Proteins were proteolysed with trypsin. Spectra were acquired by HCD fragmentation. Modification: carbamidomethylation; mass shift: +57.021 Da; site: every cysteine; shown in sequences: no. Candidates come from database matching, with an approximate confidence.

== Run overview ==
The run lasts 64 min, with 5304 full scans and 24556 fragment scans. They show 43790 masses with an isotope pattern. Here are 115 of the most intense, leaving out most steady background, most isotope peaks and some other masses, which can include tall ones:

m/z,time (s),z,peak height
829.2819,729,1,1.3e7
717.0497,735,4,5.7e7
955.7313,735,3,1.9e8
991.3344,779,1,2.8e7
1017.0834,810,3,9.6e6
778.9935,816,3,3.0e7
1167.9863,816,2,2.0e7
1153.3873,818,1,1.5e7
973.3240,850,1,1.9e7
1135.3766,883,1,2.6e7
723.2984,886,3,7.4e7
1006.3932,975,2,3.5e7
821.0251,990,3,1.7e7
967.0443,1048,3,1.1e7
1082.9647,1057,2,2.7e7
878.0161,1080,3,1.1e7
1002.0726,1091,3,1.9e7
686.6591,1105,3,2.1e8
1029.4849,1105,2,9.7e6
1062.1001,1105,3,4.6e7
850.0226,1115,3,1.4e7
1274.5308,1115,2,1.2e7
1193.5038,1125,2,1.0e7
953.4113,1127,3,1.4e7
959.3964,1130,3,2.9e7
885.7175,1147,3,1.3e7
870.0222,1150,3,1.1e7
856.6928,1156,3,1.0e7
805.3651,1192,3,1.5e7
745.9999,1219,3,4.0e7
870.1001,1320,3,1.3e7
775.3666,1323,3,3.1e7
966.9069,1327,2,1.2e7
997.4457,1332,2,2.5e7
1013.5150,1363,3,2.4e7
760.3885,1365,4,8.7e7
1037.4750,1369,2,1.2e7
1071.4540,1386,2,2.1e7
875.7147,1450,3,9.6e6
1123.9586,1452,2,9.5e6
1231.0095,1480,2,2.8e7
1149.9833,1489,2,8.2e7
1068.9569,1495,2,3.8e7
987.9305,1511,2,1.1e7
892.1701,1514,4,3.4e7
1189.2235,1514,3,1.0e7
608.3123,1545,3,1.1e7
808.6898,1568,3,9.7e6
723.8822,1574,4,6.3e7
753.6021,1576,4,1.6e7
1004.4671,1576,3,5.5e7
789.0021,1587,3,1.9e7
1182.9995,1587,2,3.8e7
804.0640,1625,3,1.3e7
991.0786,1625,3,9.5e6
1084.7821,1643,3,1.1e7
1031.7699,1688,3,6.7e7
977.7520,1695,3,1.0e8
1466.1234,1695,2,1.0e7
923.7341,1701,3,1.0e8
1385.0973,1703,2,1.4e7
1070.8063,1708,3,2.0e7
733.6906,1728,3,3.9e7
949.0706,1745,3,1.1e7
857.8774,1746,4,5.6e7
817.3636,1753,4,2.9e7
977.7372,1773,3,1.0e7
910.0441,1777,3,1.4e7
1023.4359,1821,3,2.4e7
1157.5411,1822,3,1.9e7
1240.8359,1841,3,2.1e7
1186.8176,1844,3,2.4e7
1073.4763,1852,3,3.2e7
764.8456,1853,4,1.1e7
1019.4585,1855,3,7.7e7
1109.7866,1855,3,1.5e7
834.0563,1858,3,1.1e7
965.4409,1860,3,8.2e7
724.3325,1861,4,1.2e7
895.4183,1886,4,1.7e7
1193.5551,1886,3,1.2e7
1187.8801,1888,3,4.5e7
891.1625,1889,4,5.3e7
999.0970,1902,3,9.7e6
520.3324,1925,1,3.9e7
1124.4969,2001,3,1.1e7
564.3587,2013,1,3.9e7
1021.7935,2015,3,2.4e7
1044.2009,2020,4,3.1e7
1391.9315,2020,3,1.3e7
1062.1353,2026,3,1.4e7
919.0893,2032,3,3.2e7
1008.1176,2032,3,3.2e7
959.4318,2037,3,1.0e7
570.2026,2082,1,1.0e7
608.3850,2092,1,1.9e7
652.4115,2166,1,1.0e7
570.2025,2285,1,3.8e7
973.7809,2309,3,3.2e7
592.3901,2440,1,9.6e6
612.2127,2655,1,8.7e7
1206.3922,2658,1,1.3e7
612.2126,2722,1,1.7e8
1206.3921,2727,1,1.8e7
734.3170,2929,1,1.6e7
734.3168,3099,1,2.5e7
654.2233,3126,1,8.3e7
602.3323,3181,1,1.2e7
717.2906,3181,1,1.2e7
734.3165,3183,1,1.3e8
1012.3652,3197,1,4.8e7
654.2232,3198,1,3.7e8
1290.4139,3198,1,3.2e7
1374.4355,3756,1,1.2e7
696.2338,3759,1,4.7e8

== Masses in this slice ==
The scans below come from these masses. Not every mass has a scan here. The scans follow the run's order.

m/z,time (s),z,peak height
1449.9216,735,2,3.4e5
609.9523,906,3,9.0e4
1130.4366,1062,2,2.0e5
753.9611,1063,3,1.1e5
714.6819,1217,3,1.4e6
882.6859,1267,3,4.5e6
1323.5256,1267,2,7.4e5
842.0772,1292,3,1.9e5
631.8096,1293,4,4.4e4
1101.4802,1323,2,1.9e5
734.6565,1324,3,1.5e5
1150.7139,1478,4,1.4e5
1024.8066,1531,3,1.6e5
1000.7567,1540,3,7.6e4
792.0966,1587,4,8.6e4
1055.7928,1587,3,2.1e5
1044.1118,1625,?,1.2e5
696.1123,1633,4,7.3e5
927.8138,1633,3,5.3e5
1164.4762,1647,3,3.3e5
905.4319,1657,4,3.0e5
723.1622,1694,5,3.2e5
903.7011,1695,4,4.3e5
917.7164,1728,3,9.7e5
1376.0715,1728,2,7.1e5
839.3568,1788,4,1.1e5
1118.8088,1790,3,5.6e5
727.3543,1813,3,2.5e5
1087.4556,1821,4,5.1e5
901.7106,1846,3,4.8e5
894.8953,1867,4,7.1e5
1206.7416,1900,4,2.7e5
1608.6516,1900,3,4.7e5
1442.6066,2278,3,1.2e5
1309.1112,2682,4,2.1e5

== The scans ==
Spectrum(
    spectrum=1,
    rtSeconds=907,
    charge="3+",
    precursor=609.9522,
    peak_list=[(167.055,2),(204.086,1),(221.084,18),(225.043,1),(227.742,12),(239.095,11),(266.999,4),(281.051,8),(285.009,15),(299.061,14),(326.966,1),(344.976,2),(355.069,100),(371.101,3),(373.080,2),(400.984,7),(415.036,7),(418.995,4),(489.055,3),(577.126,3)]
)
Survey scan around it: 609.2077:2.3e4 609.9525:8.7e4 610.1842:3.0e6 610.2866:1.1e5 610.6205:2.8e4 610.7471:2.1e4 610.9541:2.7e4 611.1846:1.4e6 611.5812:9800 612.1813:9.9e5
Fragment matches: no ion series assigned
Peptide candidates: {"RQSSGSTTNVASTSSDSR": "60%", "something unlisted": "40%"}

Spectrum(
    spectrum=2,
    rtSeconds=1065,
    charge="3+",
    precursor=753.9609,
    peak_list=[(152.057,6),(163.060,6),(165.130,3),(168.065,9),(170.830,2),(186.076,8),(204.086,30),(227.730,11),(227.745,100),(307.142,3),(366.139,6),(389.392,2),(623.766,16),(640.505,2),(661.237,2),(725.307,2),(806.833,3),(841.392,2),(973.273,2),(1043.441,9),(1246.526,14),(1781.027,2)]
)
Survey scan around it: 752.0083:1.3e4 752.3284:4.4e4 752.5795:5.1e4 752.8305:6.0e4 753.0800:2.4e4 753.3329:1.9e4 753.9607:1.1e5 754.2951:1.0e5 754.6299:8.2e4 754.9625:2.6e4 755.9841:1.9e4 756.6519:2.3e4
Fragment matches: 168.07 [ox HexNAc-2H2O], 186.08 [ox HexNAc-H2O], 204.09 [ox HexNAc], 307.14 [y2], 366.14 [ox HexHexNAc], 623.77 [Y1++], 725.31 [Y2++], 841.39 [y7], 1043.44 [Y0], 1246.53 [Y1]
Peptide candidates: {"SDN[+1216.4229]GSYICK": "90%"}

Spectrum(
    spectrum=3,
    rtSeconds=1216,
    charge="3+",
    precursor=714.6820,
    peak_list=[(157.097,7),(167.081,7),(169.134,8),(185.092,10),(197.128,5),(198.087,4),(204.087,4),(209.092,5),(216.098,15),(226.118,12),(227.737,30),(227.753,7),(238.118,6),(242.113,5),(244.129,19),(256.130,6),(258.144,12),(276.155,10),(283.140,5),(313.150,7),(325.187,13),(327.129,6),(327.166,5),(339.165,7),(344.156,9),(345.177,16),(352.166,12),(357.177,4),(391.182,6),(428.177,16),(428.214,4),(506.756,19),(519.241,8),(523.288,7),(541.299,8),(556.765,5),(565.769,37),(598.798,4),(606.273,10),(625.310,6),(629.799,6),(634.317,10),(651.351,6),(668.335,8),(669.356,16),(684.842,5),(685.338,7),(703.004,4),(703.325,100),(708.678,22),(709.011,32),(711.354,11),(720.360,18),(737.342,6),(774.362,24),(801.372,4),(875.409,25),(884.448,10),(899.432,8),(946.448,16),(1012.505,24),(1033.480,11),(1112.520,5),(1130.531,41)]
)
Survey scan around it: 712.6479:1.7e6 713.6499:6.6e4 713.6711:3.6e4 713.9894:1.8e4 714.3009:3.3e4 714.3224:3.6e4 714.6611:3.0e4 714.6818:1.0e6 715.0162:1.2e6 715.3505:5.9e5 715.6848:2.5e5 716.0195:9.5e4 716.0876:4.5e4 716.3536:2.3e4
Fragment matches: 157.10 [internal-PS-CO], 167.08 [internal-PS-H2O], 169.13 [internal-PV-CO], 185.09 [internal-PS], 197.13 [internal-PV], 198.09 [internal-QS-H2O], 216.10 [internal-QS], 226.12 [b2-H2O], 238.12 [internal-PSA-H2O], 242.11 [internal-PSG], 244.13 [b2], 256.13 [internal-PSA], 258.14 [y2-H2O], 276.16 [y2], 313.15 [internal-QPS], 325.19 [internal-PVQ], 327.17 [b3-H2O], 344.16 [internal-QSQ], 345.18 [b3], 352.17 [y7++], 357.18 [internal-PSAT], 391.18 [y3], 428.18 [internal-PSGAD], 428.21 [internal-PSATA], 506.76 [b9++], 519.24 [y5], 523.29 [b5-H2O], 541.30 [b5], 556.77 [y12-H2O++], 565.77 [y12++], 598.80 [b11++], 606.27 [y6], 625.31 [b12-H2O++], 629.80 [y13++], 634.32 [b12++], 651.35 [b6-H2O], 668.34 [internal-PVQSQQ], 669.36 [b6], 684.84 [b13++], 685.34 [b13++ 13C], 703.33 [y7], 708.68 [precursor-H2O+++], 709.01 [precursor-NH3+++], 711.35 [b14-H2O++], 720.36 [b14++], 737.34 [y15++], 774.36 [y8], 801.37 [y16++], 875.41 [y9], 884.45 [b8], 899.43 [y18++], 946.45 [y10], 1012.51 [b9], 1033.48 [y11], 1112.52 [y12-H2O], 1130.53 [y12]
Peptide candidates: {"DKTPVQSQQPSATAPSGADEK": "99%"}

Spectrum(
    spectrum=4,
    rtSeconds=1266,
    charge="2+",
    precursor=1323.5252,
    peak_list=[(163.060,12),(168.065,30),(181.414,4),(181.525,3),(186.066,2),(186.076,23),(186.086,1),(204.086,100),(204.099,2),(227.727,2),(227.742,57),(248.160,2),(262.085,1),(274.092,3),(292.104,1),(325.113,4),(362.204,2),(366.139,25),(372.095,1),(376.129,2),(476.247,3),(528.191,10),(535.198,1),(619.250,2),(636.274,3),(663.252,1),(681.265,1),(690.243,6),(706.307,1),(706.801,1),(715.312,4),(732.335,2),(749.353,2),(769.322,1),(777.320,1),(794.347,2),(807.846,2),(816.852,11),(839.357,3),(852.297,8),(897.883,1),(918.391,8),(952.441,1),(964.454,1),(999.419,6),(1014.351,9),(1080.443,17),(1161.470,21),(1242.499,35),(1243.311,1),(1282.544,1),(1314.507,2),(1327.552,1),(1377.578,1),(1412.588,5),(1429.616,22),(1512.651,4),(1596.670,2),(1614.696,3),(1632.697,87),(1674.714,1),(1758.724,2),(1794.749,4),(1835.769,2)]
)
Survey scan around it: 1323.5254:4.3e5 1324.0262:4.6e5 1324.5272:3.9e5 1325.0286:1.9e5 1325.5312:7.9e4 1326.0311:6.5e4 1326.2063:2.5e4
Fragment matches: 168.07 [ox HexNAc-2H2O], 186.08 [ox HexNAc-H2O], 204.09 [ox HexNAc], 248.16 [y2], 262.09 [internal-TC], 362.20 [y3], 366.14 [ox HexHexNAc], 376.13 [internal-CSQ], 476.25 [y4], 528.19 [ox Hex2HexNAc], 535.20 [b5-H2O], 619.25 [y5-NH3], 636.27 [y5], 663.25 [b6-H2O], 681.27 [b6], 715.31 [Y0++], 732.34 [y6-NH3], 749.35 [y6], 777.32 [b7-NH3], 794.35 [b7], 816.85 [Y1++], 918.39 [Y2++], 964.45 [y8], 999.42 [Y3++], 1080.44 [Y4++], 1161.47 [Y5++], 1282.54 [y11], 1429.62 [Y0], 1632.70 [Y1], 1835.77 [Y2]
Peptide candidates: {"FGTCSQLCNNTK with an N-glycan of about 1216 Da, composition not settled": "90%"}

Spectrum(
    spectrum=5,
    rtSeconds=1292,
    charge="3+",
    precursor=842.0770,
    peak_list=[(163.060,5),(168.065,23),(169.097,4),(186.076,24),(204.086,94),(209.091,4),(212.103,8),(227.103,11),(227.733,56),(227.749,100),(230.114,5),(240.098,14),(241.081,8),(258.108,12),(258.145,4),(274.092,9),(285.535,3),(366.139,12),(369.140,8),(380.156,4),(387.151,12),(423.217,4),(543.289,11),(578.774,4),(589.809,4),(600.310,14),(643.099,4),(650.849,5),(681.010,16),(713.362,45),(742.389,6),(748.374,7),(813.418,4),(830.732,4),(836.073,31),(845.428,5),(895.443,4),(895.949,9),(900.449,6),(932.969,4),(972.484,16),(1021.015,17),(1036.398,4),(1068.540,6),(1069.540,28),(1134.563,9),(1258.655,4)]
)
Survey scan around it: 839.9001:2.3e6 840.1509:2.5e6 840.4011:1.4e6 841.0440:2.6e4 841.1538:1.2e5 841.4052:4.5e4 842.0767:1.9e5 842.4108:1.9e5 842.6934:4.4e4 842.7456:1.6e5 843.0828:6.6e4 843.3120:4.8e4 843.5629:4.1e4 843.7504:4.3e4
Fragment matches: 212.10 [internal-GPG], 230.11 [a2], 240.10 [b2-H2O], 241.08 [b2-NH3], 258.11 [b2], 258.15 [y2-NH3], 369.14 [b3-H2O], 387.15 [b3], 543.29 [y5], 600.31 [y6], 713.36 [y22+++], 742.39 [y8], 813.42 [y9], 836.07 [precursor-H2O+++], 895.44 [y18++], 900.45 [y10], 972.48 [y20++], 1021.02 [y21++], 1068.54 [y12], 1069.54 [y22++]
Peptide candidates: {"QEEPPPGPQRPDQPASAAAGPGNQK": "90%"}

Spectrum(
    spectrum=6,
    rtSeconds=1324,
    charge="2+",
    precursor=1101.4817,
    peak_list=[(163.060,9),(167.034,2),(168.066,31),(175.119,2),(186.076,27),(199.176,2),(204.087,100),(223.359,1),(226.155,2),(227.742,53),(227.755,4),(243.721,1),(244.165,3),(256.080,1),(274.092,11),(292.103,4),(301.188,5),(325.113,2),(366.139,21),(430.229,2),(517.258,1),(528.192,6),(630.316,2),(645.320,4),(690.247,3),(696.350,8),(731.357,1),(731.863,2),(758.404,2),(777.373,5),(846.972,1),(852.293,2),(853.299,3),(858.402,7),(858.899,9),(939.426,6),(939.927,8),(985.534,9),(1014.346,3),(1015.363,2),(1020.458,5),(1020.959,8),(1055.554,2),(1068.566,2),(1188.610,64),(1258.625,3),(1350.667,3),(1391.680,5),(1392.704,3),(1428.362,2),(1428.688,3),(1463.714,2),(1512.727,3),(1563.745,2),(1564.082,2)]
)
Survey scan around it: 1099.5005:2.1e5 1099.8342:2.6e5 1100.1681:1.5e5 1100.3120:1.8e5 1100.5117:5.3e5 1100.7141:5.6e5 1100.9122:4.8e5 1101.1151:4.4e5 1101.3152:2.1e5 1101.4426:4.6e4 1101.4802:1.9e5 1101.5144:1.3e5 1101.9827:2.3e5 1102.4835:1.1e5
Fragment matches: 168.07 [ox HexNAc-2H2O], 186.08 [ox HexNAc-H2O], 204.09 [ox HexNAc], 226.16 [y2-H2O], 244.17 [y2], 301.19 [y3], 366.14 [ox HexHexNAc], 430.23 [y4], 528.19 [ox Hex2HexNAc], 645.32 [y6], 696.35 [Y2++], 758.40 [y7], 777.37 [Y3++], 858.40 [Y4++], 858.90 [Y4++ 13C], 939.43 [Y5++], 939.93 [Y5++ 13C], 985.53 [Y0], 1188.61 [Y1], 1391.68 [Y2]
Peptide candidates: {"LNISQEGPK with an N-glycan of about 1216 Da, composition not settled": "90%"}

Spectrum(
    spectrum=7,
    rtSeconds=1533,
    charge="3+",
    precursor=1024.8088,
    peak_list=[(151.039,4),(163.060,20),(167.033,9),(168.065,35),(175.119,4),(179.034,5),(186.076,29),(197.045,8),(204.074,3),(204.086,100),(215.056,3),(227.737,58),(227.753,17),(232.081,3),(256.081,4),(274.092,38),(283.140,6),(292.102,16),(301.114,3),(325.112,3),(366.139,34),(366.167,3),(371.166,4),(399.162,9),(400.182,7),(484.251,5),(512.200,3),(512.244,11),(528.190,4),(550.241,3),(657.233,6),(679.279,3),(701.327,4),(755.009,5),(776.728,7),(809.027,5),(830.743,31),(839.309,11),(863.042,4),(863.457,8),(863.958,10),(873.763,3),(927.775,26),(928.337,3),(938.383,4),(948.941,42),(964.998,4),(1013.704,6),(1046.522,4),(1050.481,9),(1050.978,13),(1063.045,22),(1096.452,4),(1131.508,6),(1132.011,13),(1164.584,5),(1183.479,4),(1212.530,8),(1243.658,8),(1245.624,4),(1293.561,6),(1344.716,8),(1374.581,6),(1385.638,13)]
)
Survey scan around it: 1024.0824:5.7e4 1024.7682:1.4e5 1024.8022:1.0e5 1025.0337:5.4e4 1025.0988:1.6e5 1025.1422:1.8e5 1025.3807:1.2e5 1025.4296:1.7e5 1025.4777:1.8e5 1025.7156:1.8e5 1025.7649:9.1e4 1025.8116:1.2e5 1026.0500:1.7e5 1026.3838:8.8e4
Fragment matches: no ion series assigned
Peptide candidates: none found

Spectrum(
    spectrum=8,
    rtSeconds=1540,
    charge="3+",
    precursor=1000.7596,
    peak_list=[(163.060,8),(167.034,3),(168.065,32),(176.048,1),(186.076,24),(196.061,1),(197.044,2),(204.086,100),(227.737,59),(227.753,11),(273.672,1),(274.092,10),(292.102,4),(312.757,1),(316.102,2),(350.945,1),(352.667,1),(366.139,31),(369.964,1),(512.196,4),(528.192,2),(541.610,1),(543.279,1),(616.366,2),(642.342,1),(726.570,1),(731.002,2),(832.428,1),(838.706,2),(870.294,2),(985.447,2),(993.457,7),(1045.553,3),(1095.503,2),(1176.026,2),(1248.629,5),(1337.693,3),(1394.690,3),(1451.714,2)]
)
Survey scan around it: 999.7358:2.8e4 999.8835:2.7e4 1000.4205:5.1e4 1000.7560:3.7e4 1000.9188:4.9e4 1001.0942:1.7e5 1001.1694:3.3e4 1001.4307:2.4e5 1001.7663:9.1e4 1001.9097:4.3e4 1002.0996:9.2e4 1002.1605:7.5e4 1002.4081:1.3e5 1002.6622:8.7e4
Fragment matches: 168.07 [ox HexNAc-2H2O], 186.08 [ox HexNAc-H2O], 204.09 [ox HexNAc], 274.09 [ox NeuAc-H2O], 292.10 [ox NeuAc], 366.14 [ox HexHexNAc], 528.19 [ox Hex2HexNAc], 543.28 [b5], 616.37 [y6], 642.34 [b6], 832.43 [y8], 1045.55 [Y0], 1248.63 [Y1], 1451.71 [Y2]
Peptide candidates: {"NVTDLVEGAK with an N-glycan of about 1955 Da, composition not settled": "90%"}

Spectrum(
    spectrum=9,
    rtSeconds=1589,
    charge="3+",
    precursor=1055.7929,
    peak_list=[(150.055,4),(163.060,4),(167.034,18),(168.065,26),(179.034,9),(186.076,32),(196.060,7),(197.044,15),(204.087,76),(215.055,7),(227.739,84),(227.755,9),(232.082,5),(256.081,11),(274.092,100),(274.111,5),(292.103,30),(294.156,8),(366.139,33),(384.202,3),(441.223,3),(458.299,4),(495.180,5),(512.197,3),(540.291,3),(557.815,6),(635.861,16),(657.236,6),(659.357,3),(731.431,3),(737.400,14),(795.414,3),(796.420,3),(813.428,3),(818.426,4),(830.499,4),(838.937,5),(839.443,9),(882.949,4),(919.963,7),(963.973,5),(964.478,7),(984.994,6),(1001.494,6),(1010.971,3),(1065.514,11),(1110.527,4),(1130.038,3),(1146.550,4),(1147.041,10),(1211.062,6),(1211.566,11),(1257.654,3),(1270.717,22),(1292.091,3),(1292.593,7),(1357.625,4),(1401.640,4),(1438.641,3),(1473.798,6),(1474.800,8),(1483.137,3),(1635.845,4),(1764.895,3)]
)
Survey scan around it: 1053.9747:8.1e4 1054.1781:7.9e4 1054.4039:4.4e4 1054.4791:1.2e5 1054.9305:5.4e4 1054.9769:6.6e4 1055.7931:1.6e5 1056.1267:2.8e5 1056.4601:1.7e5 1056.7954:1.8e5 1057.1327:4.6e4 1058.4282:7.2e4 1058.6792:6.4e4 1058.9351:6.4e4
Fragment matches: 168.07 [ox HexNAc-2H2O], 186.08 [ox HexNAc-H2O], 204.09 [ox HexNAc], 274.09 [ox NeuAc-H2O], 292.10 [ox NeuAc], 294.16 [b3], 366.14 [ox HexHexNAc], 384.20 [internal-VHF], 441.22 [b4], 458.30 [y4], 540.29 [b5], 557.82 [y10++], 635.86 [Y0++], 657.24 [ox HexHexNAcNeuAc], 731.43 [y7], 737.40 [Y1++], 795.41 [b8-H2O], 813.43 [b8], 830.50 [y8], 1270.72 [Y0], 1473.80 [Y1], 1474.80 [Y1 13C]
Peptide candidates: {"GVHFVTTAPTLK with O-linked sugar of composition HexNAc2Hex2NeuAc4 (+1894.646 Da); the site is not settled": "90%"}

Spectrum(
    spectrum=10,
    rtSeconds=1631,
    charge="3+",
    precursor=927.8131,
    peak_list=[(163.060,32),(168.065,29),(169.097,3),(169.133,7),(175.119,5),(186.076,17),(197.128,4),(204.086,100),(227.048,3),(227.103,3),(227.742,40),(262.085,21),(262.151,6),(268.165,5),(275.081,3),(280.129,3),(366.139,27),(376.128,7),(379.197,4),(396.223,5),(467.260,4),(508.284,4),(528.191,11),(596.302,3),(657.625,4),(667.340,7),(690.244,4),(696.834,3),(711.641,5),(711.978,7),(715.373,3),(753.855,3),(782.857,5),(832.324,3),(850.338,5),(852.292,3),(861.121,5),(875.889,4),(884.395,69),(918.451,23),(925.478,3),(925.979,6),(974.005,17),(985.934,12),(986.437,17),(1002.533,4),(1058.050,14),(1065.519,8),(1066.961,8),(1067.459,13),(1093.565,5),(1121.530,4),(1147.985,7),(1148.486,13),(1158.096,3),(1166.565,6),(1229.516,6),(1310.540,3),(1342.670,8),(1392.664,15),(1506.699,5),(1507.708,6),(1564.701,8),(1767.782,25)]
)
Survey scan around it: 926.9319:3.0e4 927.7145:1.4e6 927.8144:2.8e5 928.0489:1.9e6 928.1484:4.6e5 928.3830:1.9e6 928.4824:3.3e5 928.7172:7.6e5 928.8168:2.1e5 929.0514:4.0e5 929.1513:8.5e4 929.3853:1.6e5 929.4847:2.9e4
Fragment matches: 175.12 [y1], 280.13 [b3-H2O], 379.20 [b4-H2O], 596.30 [b6], 667.34 [b7], 715.37 [y8-NH3], 861.12 [y29+++], 925.48 [y21++], 925.98 [b20++], 974.01 [y22++], 1002.53 [y12], 1058.05 [y24++], 1093.57 [y25++], 1342.67 [y16]
Peptide candidates: {"EAPVAQAPAPPPGQKPAGDAAAGSGSGVLGR": "90%"}

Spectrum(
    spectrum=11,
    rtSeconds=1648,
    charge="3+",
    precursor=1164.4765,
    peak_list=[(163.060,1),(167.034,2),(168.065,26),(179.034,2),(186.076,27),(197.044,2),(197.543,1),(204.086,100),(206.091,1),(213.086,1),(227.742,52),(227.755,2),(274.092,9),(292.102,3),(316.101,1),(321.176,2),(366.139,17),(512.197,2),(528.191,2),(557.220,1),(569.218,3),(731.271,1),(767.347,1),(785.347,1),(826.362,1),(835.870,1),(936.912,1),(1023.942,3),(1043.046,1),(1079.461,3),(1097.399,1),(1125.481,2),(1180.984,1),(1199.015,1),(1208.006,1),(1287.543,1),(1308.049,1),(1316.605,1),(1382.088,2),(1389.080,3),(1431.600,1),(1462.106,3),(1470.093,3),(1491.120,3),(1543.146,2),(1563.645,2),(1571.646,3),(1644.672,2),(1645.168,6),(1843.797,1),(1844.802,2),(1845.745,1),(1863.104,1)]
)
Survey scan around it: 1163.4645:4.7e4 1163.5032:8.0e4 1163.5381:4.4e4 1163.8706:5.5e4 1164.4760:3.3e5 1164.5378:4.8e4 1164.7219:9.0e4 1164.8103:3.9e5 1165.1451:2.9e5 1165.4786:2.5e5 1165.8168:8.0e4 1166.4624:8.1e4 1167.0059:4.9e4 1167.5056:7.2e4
Fragment matches: no ion series assigned
Peptide candidates: unassigned

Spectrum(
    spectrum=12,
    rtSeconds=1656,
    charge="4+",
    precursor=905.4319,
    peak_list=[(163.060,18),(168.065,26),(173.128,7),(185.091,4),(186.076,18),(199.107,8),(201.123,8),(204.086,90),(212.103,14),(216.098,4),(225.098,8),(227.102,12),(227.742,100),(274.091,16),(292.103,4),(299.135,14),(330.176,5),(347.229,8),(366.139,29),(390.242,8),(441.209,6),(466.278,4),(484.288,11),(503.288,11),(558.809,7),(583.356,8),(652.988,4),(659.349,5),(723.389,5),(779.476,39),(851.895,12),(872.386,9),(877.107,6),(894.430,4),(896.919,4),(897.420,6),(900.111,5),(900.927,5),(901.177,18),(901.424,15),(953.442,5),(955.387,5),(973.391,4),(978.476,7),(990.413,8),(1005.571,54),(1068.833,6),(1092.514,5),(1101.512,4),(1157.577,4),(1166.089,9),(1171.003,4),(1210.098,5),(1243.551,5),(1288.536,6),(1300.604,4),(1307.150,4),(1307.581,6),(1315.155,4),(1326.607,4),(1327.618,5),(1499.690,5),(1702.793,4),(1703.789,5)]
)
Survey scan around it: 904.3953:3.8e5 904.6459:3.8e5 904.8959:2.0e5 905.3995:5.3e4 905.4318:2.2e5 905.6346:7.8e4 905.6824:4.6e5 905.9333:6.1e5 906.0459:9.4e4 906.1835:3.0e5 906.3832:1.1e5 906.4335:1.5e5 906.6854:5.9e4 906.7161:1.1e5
Fragment matches: 173.13 [a2], 201.12 [b2], 216.10 [internal-SGA], 299.14 [internal-SPN], 347.23 [y3], 390.24 [y7++], 441.21 [internal-PSQQ], 466.28 [y4-H2O], 484.29 [y4], 503.29 [y9++], 558.81 [y10-NH3++], 583.36 [y5], 659.35 [internal-PEPVVH], 723.39 [y13++], 779.48 [y7], 877.11 [y25+++], 900.93 [precursor-H2O++++], 901.18 [precursor-NH3++++], 901.42 [precursor-NH3++++ 13C], 973.39 [b11-NH3], 990.41 [b11], 1005.57 [y9], 1157.58 [y22-NH3++], 1166.09 [y22++], 1171.00 [b25-NH3++], 1243.55 [b26++], 1288.54 [b14], 1307.58 [b27++], 1315.16 [y25++]
Peptide candidates: {"LSSGADGNNSSPNSPASFSGHTTPSQQPEPVVHSLK": "90%"}

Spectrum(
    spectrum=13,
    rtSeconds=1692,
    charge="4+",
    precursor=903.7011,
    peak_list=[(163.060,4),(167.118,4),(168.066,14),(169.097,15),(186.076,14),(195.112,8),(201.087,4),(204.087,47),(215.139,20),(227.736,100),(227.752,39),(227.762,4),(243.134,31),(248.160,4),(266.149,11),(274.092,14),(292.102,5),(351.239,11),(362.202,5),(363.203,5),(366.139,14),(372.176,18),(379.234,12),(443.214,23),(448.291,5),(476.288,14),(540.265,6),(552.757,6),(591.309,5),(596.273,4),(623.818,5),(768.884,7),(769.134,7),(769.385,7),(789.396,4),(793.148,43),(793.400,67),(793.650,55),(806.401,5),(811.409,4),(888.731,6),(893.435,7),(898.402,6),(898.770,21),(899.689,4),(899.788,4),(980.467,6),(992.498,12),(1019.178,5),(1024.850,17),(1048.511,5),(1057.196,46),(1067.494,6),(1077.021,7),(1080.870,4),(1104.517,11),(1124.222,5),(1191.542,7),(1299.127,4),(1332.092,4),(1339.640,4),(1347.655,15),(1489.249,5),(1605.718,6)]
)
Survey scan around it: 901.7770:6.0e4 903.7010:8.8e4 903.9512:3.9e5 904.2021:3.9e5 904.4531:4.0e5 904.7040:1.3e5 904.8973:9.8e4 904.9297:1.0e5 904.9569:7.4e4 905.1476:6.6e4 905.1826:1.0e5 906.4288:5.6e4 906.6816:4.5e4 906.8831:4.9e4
Fragment matches: 215.14 [a2], 243.13 [b2], 248.16 [y2], 266.15 [internal-APP], 362.20 [y3], 363.20 [internal-APPP], 372.18 [b3], 379.23 [internal-PPAL], 443.21 [b4], 476.29 [internal-PPPAL], 540.27 [b5], 591.31 [y5], 806.40 [y8], 893.44 [y9], 898.77 [y26+++], 980.47 [y10], 992.50 [y29+++], 1024.85 [y30+++], 1057.20 [y31+++], 1067.49 [y11], 1080.87 [y32+++], 1299.13 [y25++], 1347.66 [y26++]
Peptide candidates: {"LEEAPPPALPPPPRPVPDKDTSNESSSGSATQNTK": "90%"}

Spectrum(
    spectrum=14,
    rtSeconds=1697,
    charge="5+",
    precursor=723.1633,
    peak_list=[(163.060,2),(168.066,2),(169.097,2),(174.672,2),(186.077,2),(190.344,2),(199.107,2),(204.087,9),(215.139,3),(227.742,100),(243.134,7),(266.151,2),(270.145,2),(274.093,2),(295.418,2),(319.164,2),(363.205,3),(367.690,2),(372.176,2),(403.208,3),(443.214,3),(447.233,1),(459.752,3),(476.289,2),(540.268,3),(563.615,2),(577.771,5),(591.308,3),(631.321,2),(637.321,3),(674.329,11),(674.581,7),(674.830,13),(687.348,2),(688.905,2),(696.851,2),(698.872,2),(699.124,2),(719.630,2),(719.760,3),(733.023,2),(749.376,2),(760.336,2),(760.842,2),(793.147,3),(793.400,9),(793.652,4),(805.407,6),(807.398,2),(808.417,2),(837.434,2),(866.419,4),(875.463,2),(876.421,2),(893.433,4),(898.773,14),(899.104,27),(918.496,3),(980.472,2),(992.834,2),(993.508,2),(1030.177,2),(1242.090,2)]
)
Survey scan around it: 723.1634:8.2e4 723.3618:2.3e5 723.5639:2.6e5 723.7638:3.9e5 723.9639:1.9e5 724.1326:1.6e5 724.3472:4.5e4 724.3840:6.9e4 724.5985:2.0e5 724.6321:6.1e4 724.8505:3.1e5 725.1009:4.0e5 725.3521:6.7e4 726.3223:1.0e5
Same neutral mass as scan 13, in a different charge state and at about the same time. The peaks in common include that scan's b2, b3, b4, b5, y5, y9, y10 and y26+++.
Fragment matches: 215.14 [a2], 243.13 [b2], 266.15 [internal-APP], 363.21 [internal-APPP], 372.18 [b3], 443.21 [b4], 476.29 [internal-PPPAL], 540.27 [b5], 591.31 [y5], 637.32 [b6], 719.76 [precursor-NH3^5], 749.38 [y7], 805.41 [b8], 866.42 [y25+++], 893.43 [y9], 898.77 [y26+++], 899.10 [y26+++ 13C], 918.50 [b9], 980.47 [y10], 1242.09 [y24-NH3++]
Peptide candidates: {"LEEAPPPALPPPPRPVPDKDTSNESSSGSATQNTK": "90%"}

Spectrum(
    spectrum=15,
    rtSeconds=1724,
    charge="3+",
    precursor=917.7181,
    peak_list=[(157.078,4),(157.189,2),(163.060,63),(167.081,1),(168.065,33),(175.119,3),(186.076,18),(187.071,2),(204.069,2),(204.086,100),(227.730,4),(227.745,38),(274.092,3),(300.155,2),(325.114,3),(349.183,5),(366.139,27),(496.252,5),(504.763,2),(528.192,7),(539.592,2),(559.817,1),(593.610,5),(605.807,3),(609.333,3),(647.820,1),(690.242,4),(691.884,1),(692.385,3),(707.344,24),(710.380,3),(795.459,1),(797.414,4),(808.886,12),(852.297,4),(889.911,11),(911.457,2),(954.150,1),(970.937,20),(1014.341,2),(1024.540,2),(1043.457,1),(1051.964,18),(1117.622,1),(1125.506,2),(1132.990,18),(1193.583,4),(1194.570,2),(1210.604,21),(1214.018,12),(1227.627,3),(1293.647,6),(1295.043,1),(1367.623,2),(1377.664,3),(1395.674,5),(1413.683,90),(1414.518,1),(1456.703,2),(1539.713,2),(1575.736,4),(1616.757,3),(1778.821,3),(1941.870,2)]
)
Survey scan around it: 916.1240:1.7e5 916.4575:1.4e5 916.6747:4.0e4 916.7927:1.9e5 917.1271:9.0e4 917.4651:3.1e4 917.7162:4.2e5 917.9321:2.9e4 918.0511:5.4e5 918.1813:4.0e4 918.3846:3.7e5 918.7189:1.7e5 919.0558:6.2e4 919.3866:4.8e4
Fragment matches: 168.07 [ox HexNAc-2H2O], 175.12 [y1], 186.08 [ox HexNAc-H2O], 187.07 [b2], 204.09 [ox HexNAc], 300.16 [b3], 349.18 [y3], 366.14 [ox HexHexNAc], 496.25 [y4], 528.19 [ox Hex2HexNAc], 539.59 [Y2+++], 593.61 [Y3+++], 605.81 [Y0++], 609.33 [y5], 707.34 [Y1++], 710.38 [y6], 797.41 [y7], 808.89 [Y2++], 889.91 [Y3++], 911.46 [y8], 970.94 [Y4++], 1024.54 [y9], 1051.96 [Y5++], 1210.60 [Y0], 1413.68 [Y1], 1616.76 [Y2], 1778.82 [Y3]
Peptide candidates: {"GELN[+1540.5285]STLFSSR": "90%"}

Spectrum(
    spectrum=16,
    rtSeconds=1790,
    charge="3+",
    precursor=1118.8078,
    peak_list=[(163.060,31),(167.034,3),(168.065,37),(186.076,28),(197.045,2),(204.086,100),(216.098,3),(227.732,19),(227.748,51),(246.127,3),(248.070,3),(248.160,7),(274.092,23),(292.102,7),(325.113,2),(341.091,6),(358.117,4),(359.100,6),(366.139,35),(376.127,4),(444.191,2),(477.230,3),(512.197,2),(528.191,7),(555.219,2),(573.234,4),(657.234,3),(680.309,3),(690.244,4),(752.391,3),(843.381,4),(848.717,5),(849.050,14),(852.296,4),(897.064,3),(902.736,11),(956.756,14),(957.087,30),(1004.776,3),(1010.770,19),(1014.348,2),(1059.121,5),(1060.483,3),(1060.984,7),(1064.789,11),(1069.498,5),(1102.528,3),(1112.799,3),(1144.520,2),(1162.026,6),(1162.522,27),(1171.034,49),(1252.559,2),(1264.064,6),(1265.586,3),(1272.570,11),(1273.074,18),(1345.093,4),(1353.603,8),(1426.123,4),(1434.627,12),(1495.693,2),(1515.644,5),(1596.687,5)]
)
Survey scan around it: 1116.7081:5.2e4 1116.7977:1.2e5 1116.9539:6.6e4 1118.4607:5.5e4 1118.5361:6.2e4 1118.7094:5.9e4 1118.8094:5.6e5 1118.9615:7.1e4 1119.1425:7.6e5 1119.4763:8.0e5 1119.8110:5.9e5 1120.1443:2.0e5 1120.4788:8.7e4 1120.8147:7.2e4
Fragment matches: 168.07 [ox HexNAc-2H2O], 186.08 [ox HexNAc-H2O], 204.09 [ox HexNAc], 216.10 [b2], 248.07 [internal-SC], 248.16 [y2], 358.12 [b3-H2O], 359.10 [b3-NH3], 366.14 [ox HexHexNAc], 376.13 [b3], 477.23 [y4], 528.19 [ox Hex2HexNAc], 573.23 [b5-NH3], 752.39 [y6], 848.72 [Y2+++], 849.05 [Y2+++ 13C], 902.74 [Y3+++], 956.76 [Y4+++], 957.09 [Y4+++ 13C], 1010.77 [Y5+++], 1069.50 [Y0++], 1171.03 [Y1++], 1272.57 [Y2++], 1273.07 [Y2++ 13C], 1353.60 [Y3++], 1434.63 [Y4++], 1515.64 [b12-H2O]
Peptide candidates: {"QSCITEQTQYFFKNDTK with an N-glycan of about 1216 Da, composition not settled": "90%"}

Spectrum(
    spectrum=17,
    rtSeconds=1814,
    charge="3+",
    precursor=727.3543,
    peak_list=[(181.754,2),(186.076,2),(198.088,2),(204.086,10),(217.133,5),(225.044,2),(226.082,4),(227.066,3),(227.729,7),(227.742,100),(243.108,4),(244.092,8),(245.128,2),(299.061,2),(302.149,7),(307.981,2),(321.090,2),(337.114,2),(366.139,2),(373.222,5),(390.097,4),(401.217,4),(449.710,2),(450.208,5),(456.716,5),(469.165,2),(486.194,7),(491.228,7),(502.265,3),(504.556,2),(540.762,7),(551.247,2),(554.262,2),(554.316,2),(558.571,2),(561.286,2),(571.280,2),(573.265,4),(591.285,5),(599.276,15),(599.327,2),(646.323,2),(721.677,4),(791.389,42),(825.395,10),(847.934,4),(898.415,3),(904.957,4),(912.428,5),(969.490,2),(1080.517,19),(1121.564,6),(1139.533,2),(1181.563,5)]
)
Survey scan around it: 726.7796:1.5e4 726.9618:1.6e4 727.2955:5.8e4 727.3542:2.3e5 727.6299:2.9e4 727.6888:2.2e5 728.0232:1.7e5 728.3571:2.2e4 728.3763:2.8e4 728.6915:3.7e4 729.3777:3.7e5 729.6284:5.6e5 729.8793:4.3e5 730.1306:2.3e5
Fragment matches: 217.13 [internal-PF-CO], 226.08 [b2-H2O], 227.07 [b2-NH3], 243.11 [internal-QN], 244.09 [b2], 245.13 [internal-PF], 302.15 [internal-PFG], 401.22 [internal-PFGV], 456.72 [y9++], 469.17 [b4-NH3], 486.19 [b4], 502.27 [internal-PFGVT], 540.76 [y11++], 571.28 [a5], 591.29 [y12++], 599.28 [b5], 646.32 [y19+++], 721.68 [precursor-NH3+++], 791.39 [y16++], 825.40 [y8], 847.93 [y17++], 904.96 [y18++], 912.43 [y9], 1080.52 [y11], 1181.56 [y12]
Peptide candidates: {"DQQNLPFGVTPASPSGHSQGR": "90%"}

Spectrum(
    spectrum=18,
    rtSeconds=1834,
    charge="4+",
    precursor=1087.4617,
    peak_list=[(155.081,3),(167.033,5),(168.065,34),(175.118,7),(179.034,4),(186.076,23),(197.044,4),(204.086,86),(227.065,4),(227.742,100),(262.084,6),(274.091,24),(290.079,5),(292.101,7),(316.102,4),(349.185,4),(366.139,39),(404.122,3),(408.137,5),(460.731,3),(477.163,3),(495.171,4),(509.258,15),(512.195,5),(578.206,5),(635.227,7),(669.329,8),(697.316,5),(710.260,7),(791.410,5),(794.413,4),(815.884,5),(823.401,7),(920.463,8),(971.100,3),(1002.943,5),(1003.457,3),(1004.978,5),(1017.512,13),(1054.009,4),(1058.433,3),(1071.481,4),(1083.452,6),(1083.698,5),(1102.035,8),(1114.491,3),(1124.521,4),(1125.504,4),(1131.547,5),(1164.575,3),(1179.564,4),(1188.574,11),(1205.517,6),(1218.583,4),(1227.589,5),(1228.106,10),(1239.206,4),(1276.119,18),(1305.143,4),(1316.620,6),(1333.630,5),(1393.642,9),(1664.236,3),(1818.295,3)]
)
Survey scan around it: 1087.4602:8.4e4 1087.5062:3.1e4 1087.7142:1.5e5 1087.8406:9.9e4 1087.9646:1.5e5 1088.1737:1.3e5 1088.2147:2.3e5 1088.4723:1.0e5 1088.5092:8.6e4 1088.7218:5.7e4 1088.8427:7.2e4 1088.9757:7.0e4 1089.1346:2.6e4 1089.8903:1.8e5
Fragment matches: 175.12 [y1], 262.08 [a2], 290.08 [b2], 404.12 [b3], 697.32 [y13++], 794.41 [y7], 1002.94 [y18++], 1124.52 [y10], 1393.64 [y13]
Peptide candidates: {"CENQTTCNEATQSSCSQLKDPYDVHPGDQSDSNASFLR": "60%", "something unlisted": "40%"}

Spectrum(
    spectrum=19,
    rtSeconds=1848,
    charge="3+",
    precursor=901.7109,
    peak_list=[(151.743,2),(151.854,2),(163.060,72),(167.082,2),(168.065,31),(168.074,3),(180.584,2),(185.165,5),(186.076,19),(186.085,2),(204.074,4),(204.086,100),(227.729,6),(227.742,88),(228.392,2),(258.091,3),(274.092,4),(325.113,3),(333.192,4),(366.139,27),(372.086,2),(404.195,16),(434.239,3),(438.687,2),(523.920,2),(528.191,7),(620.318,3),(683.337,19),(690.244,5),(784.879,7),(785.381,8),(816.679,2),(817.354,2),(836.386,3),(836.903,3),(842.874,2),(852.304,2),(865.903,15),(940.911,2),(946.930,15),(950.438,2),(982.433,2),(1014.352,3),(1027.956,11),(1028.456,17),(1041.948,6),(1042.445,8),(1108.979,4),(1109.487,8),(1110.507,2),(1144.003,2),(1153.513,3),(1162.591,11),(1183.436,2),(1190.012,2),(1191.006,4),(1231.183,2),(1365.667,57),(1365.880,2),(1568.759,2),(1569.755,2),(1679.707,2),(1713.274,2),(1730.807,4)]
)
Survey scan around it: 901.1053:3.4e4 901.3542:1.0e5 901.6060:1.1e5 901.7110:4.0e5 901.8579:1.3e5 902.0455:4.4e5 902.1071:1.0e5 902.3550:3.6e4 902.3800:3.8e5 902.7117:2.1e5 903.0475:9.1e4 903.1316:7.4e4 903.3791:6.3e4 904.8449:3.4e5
Fragment matches: 168.07 [ox HexNAc-2H2O], 185.17 [a2], 186.08 [ox HexNAc-H2O], 204.09 [ox HexNAc], 333.19 [y2], 366.14 [ox HexHexNAc], 434.24 [y3], 528.19 [ox Hex2HexNAc], 620.32 [y4], 683.34 [Y1++], 784.88 [Y2++], 785.38 [Y2++ 13C], 836.39 [y6], 865.90 [Y3++], 946.93 [Y4++], 950.44 [y7], 1027.96 [Y5++], 1028.46 [Y5++ 13C], 1162.59 [Y0], 1365.67 [Y1], 1568.76 [Y2], 1569.76 [Y2 13C], 1730.81 [Y3]
Peptide candidates: {"VIN[+1540.5285]DTWTWK": "90%"}

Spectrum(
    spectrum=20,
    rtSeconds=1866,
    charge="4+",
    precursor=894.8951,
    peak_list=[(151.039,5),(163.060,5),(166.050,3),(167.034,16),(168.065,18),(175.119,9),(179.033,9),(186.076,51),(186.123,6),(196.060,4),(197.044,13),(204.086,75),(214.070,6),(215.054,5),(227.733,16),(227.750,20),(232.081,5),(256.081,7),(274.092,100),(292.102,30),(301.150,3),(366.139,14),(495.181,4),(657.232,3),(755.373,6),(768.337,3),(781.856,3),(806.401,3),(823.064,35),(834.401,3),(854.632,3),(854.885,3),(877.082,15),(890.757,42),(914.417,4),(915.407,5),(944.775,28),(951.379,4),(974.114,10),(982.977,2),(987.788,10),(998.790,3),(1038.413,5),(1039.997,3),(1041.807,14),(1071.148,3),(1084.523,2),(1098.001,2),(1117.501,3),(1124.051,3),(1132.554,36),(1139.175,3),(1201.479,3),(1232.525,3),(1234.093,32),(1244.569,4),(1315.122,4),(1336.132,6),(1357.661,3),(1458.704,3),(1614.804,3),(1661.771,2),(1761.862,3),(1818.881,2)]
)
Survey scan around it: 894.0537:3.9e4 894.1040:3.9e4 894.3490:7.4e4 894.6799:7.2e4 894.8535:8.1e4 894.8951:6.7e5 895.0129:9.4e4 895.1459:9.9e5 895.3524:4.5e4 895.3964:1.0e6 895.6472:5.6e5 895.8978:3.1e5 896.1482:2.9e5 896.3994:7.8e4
Fragment matches: 168.07 [ox HexNAc-2H2O], 175.12 [y1], 186.08 [ox HexNAc-H2O], 186.12 [b2], 204.09 [ox HexNAc], 274.09 [ox NeuAc-H2O], 292.10 [ox NeuAc], 301.15 [b3], 366.14 [ox HexHexNAc], 657.23 [ox HexHexNAcNeuAc], 755.37 [Y0+++], 806.40 [b8], 823.06 [Y1+++], 914.42 [y8], 1040.00 [y19++], 1132.55 [Y0++], 1234.09 [Y1++], 1244.57 [y11], 1357.66 [y12], 1458.70 [y13], 1614.80 [y15], 1761.86 [y16]
Peptide candidates: {"GKDTTFGVTLSKDTTFSSTDR, carrying O-linked sugar of composition HexNAc2Hex2NeuAc2 (+1312.455 Da) at an undetermined site": "90%"}

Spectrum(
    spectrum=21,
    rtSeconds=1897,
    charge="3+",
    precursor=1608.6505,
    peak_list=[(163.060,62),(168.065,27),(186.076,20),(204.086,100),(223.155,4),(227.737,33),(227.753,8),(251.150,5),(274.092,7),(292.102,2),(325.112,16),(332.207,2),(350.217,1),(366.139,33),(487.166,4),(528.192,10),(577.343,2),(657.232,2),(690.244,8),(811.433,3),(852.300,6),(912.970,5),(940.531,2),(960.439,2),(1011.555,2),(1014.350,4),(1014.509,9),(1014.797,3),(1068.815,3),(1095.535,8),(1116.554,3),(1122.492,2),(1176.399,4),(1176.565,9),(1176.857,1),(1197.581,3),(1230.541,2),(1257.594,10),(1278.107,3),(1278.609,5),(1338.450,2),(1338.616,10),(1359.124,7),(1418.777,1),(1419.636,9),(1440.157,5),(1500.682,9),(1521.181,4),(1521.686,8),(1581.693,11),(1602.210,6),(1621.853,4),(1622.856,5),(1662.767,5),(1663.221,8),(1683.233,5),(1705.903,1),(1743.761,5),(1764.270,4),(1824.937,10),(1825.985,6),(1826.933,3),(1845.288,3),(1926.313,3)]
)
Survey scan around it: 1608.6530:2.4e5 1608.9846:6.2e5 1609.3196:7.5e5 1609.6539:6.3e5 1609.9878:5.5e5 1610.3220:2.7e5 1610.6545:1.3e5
Fragment matches: 168.07 [ox HexNAc-2H2O], 186.08 [ox HexNAc-H2O], 204.09 [ox HexNAc], 223.16 [a2], 251.15 [b2], 274.09 [ox NeuAc-H2O], 292.10 [ox NeuAc], 332.21 [b3-H2O], 350.22 [b3], 366.14 [ox HexHexNAc], 528.19 [ox Hex2HexNAc], 577.34 [b5], 657.23 [ox HexHexNAcNeuAc], 811.43 [Y1++], 912.97 [Y2++], 940.53 [b8], 1011.56 [b9], 1418.78 [Y0], 1621.85 [Y1], 1622.86 [Y1 13C], 1824.94 [Y2]
Peptide candidates: {"HLVNISLYAFNK plus an N-glycan near 3405 Da; its composition is open": "90%"}

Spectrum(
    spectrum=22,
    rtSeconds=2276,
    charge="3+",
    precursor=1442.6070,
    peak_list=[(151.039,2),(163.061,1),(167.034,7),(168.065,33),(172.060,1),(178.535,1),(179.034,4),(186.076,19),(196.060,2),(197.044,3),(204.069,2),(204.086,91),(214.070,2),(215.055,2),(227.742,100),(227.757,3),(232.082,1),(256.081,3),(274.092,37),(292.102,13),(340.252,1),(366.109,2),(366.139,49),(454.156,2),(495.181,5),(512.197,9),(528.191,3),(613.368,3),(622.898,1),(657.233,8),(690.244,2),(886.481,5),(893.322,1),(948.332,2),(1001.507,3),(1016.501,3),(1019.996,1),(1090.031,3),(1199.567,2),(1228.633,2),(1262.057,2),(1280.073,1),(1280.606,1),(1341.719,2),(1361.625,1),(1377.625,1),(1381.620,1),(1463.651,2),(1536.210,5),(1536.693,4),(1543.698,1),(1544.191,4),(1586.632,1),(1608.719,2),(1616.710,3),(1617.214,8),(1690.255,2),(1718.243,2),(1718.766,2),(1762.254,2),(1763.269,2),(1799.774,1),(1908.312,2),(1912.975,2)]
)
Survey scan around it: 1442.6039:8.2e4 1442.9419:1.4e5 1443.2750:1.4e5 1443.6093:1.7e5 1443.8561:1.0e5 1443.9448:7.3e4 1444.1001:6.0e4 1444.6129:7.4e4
Fragment matches: no ion series assigned
Peptide candidates: no peptide assigned

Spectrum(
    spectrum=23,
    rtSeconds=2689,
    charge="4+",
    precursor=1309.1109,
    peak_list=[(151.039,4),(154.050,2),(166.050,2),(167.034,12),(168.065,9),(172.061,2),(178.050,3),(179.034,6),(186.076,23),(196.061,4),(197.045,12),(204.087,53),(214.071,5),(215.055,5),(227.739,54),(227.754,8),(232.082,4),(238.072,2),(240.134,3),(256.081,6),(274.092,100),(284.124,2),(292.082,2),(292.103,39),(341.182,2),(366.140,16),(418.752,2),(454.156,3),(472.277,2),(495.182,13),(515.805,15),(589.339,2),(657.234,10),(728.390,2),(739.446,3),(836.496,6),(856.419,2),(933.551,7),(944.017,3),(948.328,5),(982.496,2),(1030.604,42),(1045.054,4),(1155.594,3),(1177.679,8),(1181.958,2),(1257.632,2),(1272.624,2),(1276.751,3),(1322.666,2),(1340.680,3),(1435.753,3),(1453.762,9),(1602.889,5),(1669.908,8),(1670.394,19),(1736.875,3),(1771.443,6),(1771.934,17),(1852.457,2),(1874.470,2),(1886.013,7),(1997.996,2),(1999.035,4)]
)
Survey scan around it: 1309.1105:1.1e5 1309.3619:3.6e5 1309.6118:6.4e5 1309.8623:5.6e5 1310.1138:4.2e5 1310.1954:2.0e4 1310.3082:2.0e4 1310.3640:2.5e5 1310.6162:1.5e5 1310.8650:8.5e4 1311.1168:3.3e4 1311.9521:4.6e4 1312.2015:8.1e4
Fragment matches: no ion series assigned
Peptide candidates: no reliable match

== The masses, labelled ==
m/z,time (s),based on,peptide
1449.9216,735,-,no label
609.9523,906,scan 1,RQSSGSTTNVASTSSDSR (uncertain)
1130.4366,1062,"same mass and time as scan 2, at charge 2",SDN[+1216.4229]GSYICK
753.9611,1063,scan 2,SDN[+1216.4229]GSYICK
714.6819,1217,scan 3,DKTPVQSQQPSATAPSGADEK
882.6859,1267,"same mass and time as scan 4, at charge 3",FGTCSQLCNNTK plus an N-glycan near 1216 Da; its composition is open
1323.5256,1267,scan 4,FGTCSQLCNNTK carrying about 1216 Da of N-glycan of unsettled composition
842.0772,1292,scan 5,QEEPPPGPQRPDQPASAAAGPGNQK
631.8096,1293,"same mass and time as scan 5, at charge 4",QEEPPPGPQRPDQPASAAAGPGNQK
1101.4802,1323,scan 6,"LNISQEGPK with an N-glycan of about 1216 Da, composition not settled"
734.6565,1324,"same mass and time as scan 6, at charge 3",LNISQEGPK plus an N-glycan near 1216 Da; its composition is open
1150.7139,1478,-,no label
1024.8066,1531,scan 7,no label
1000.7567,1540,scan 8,NVTDLVEGAK carrying about 1955 Da of N-glycan of unsettled composition
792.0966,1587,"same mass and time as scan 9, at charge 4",GVHFVTTAPTLK with O-linked sugar of composition HexNAc2Hex2NeuAc4 (+1894.646 Da); the site is not settled
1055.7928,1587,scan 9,GVHFVTTAPTLK with O-linked sugar of composition HexNAc2Hex2NeuAc4 (+1894.646 Da) (unlocalised)
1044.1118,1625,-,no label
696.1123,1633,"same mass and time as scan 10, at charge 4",EAPVAQAPAPPPGQKPAGDAAAGSGSGVLGR
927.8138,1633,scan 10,EAPVAQAPAPPPGQKPAGDAAAGSGSGVLGR
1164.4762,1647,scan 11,no label
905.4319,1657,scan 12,LSSGADGNNSSPNSPASFSGHTTPSQQPEPVVHSLK
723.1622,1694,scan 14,LEEAPPPALPPPPRPVPDKDTSNESSSGSATQNTK
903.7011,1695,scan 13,LEEAPPPALPPPPRPVPDKDTSNESSSGSATQNTK
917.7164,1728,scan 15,GELN[+1540.5285]STLFSSR
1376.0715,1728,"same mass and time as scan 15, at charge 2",GELN[+1540.5285]STLFSSR
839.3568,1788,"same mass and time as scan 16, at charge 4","QSCITEQTQYFFKNDTK with an N-glycan of about 1216 Da, composition not settled"
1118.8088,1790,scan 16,"QSCITEQTQYFFKNDTK with an N-glycan of about 1216 Da, composition not settled"
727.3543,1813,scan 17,DQQNLPFGVTPASPSGHSQGR
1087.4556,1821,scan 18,CENQTTCNEATQSSCSQLKDPYDVHPGDQSDSNASFLR (uncertain)
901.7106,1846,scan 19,VIN[+1540.5285]DTWTWK
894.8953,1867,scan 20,"GKDTTFGVTLSKDTTFSSTDR and O-linked sugar of composition HexNAc2Hex2NeuAc2 (+1312.455 Da), position not fixed by the fragments"
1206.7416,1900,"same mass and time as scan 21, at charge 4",HLVNISLYAFNK plus an N-glycan near 3405 Da; its composition is open
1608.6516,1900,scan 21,HLVNISLYAFNK carrying about 3405 Da of N-glycan of unsettled composition
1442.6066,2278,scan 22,no label
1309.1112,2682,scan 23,no label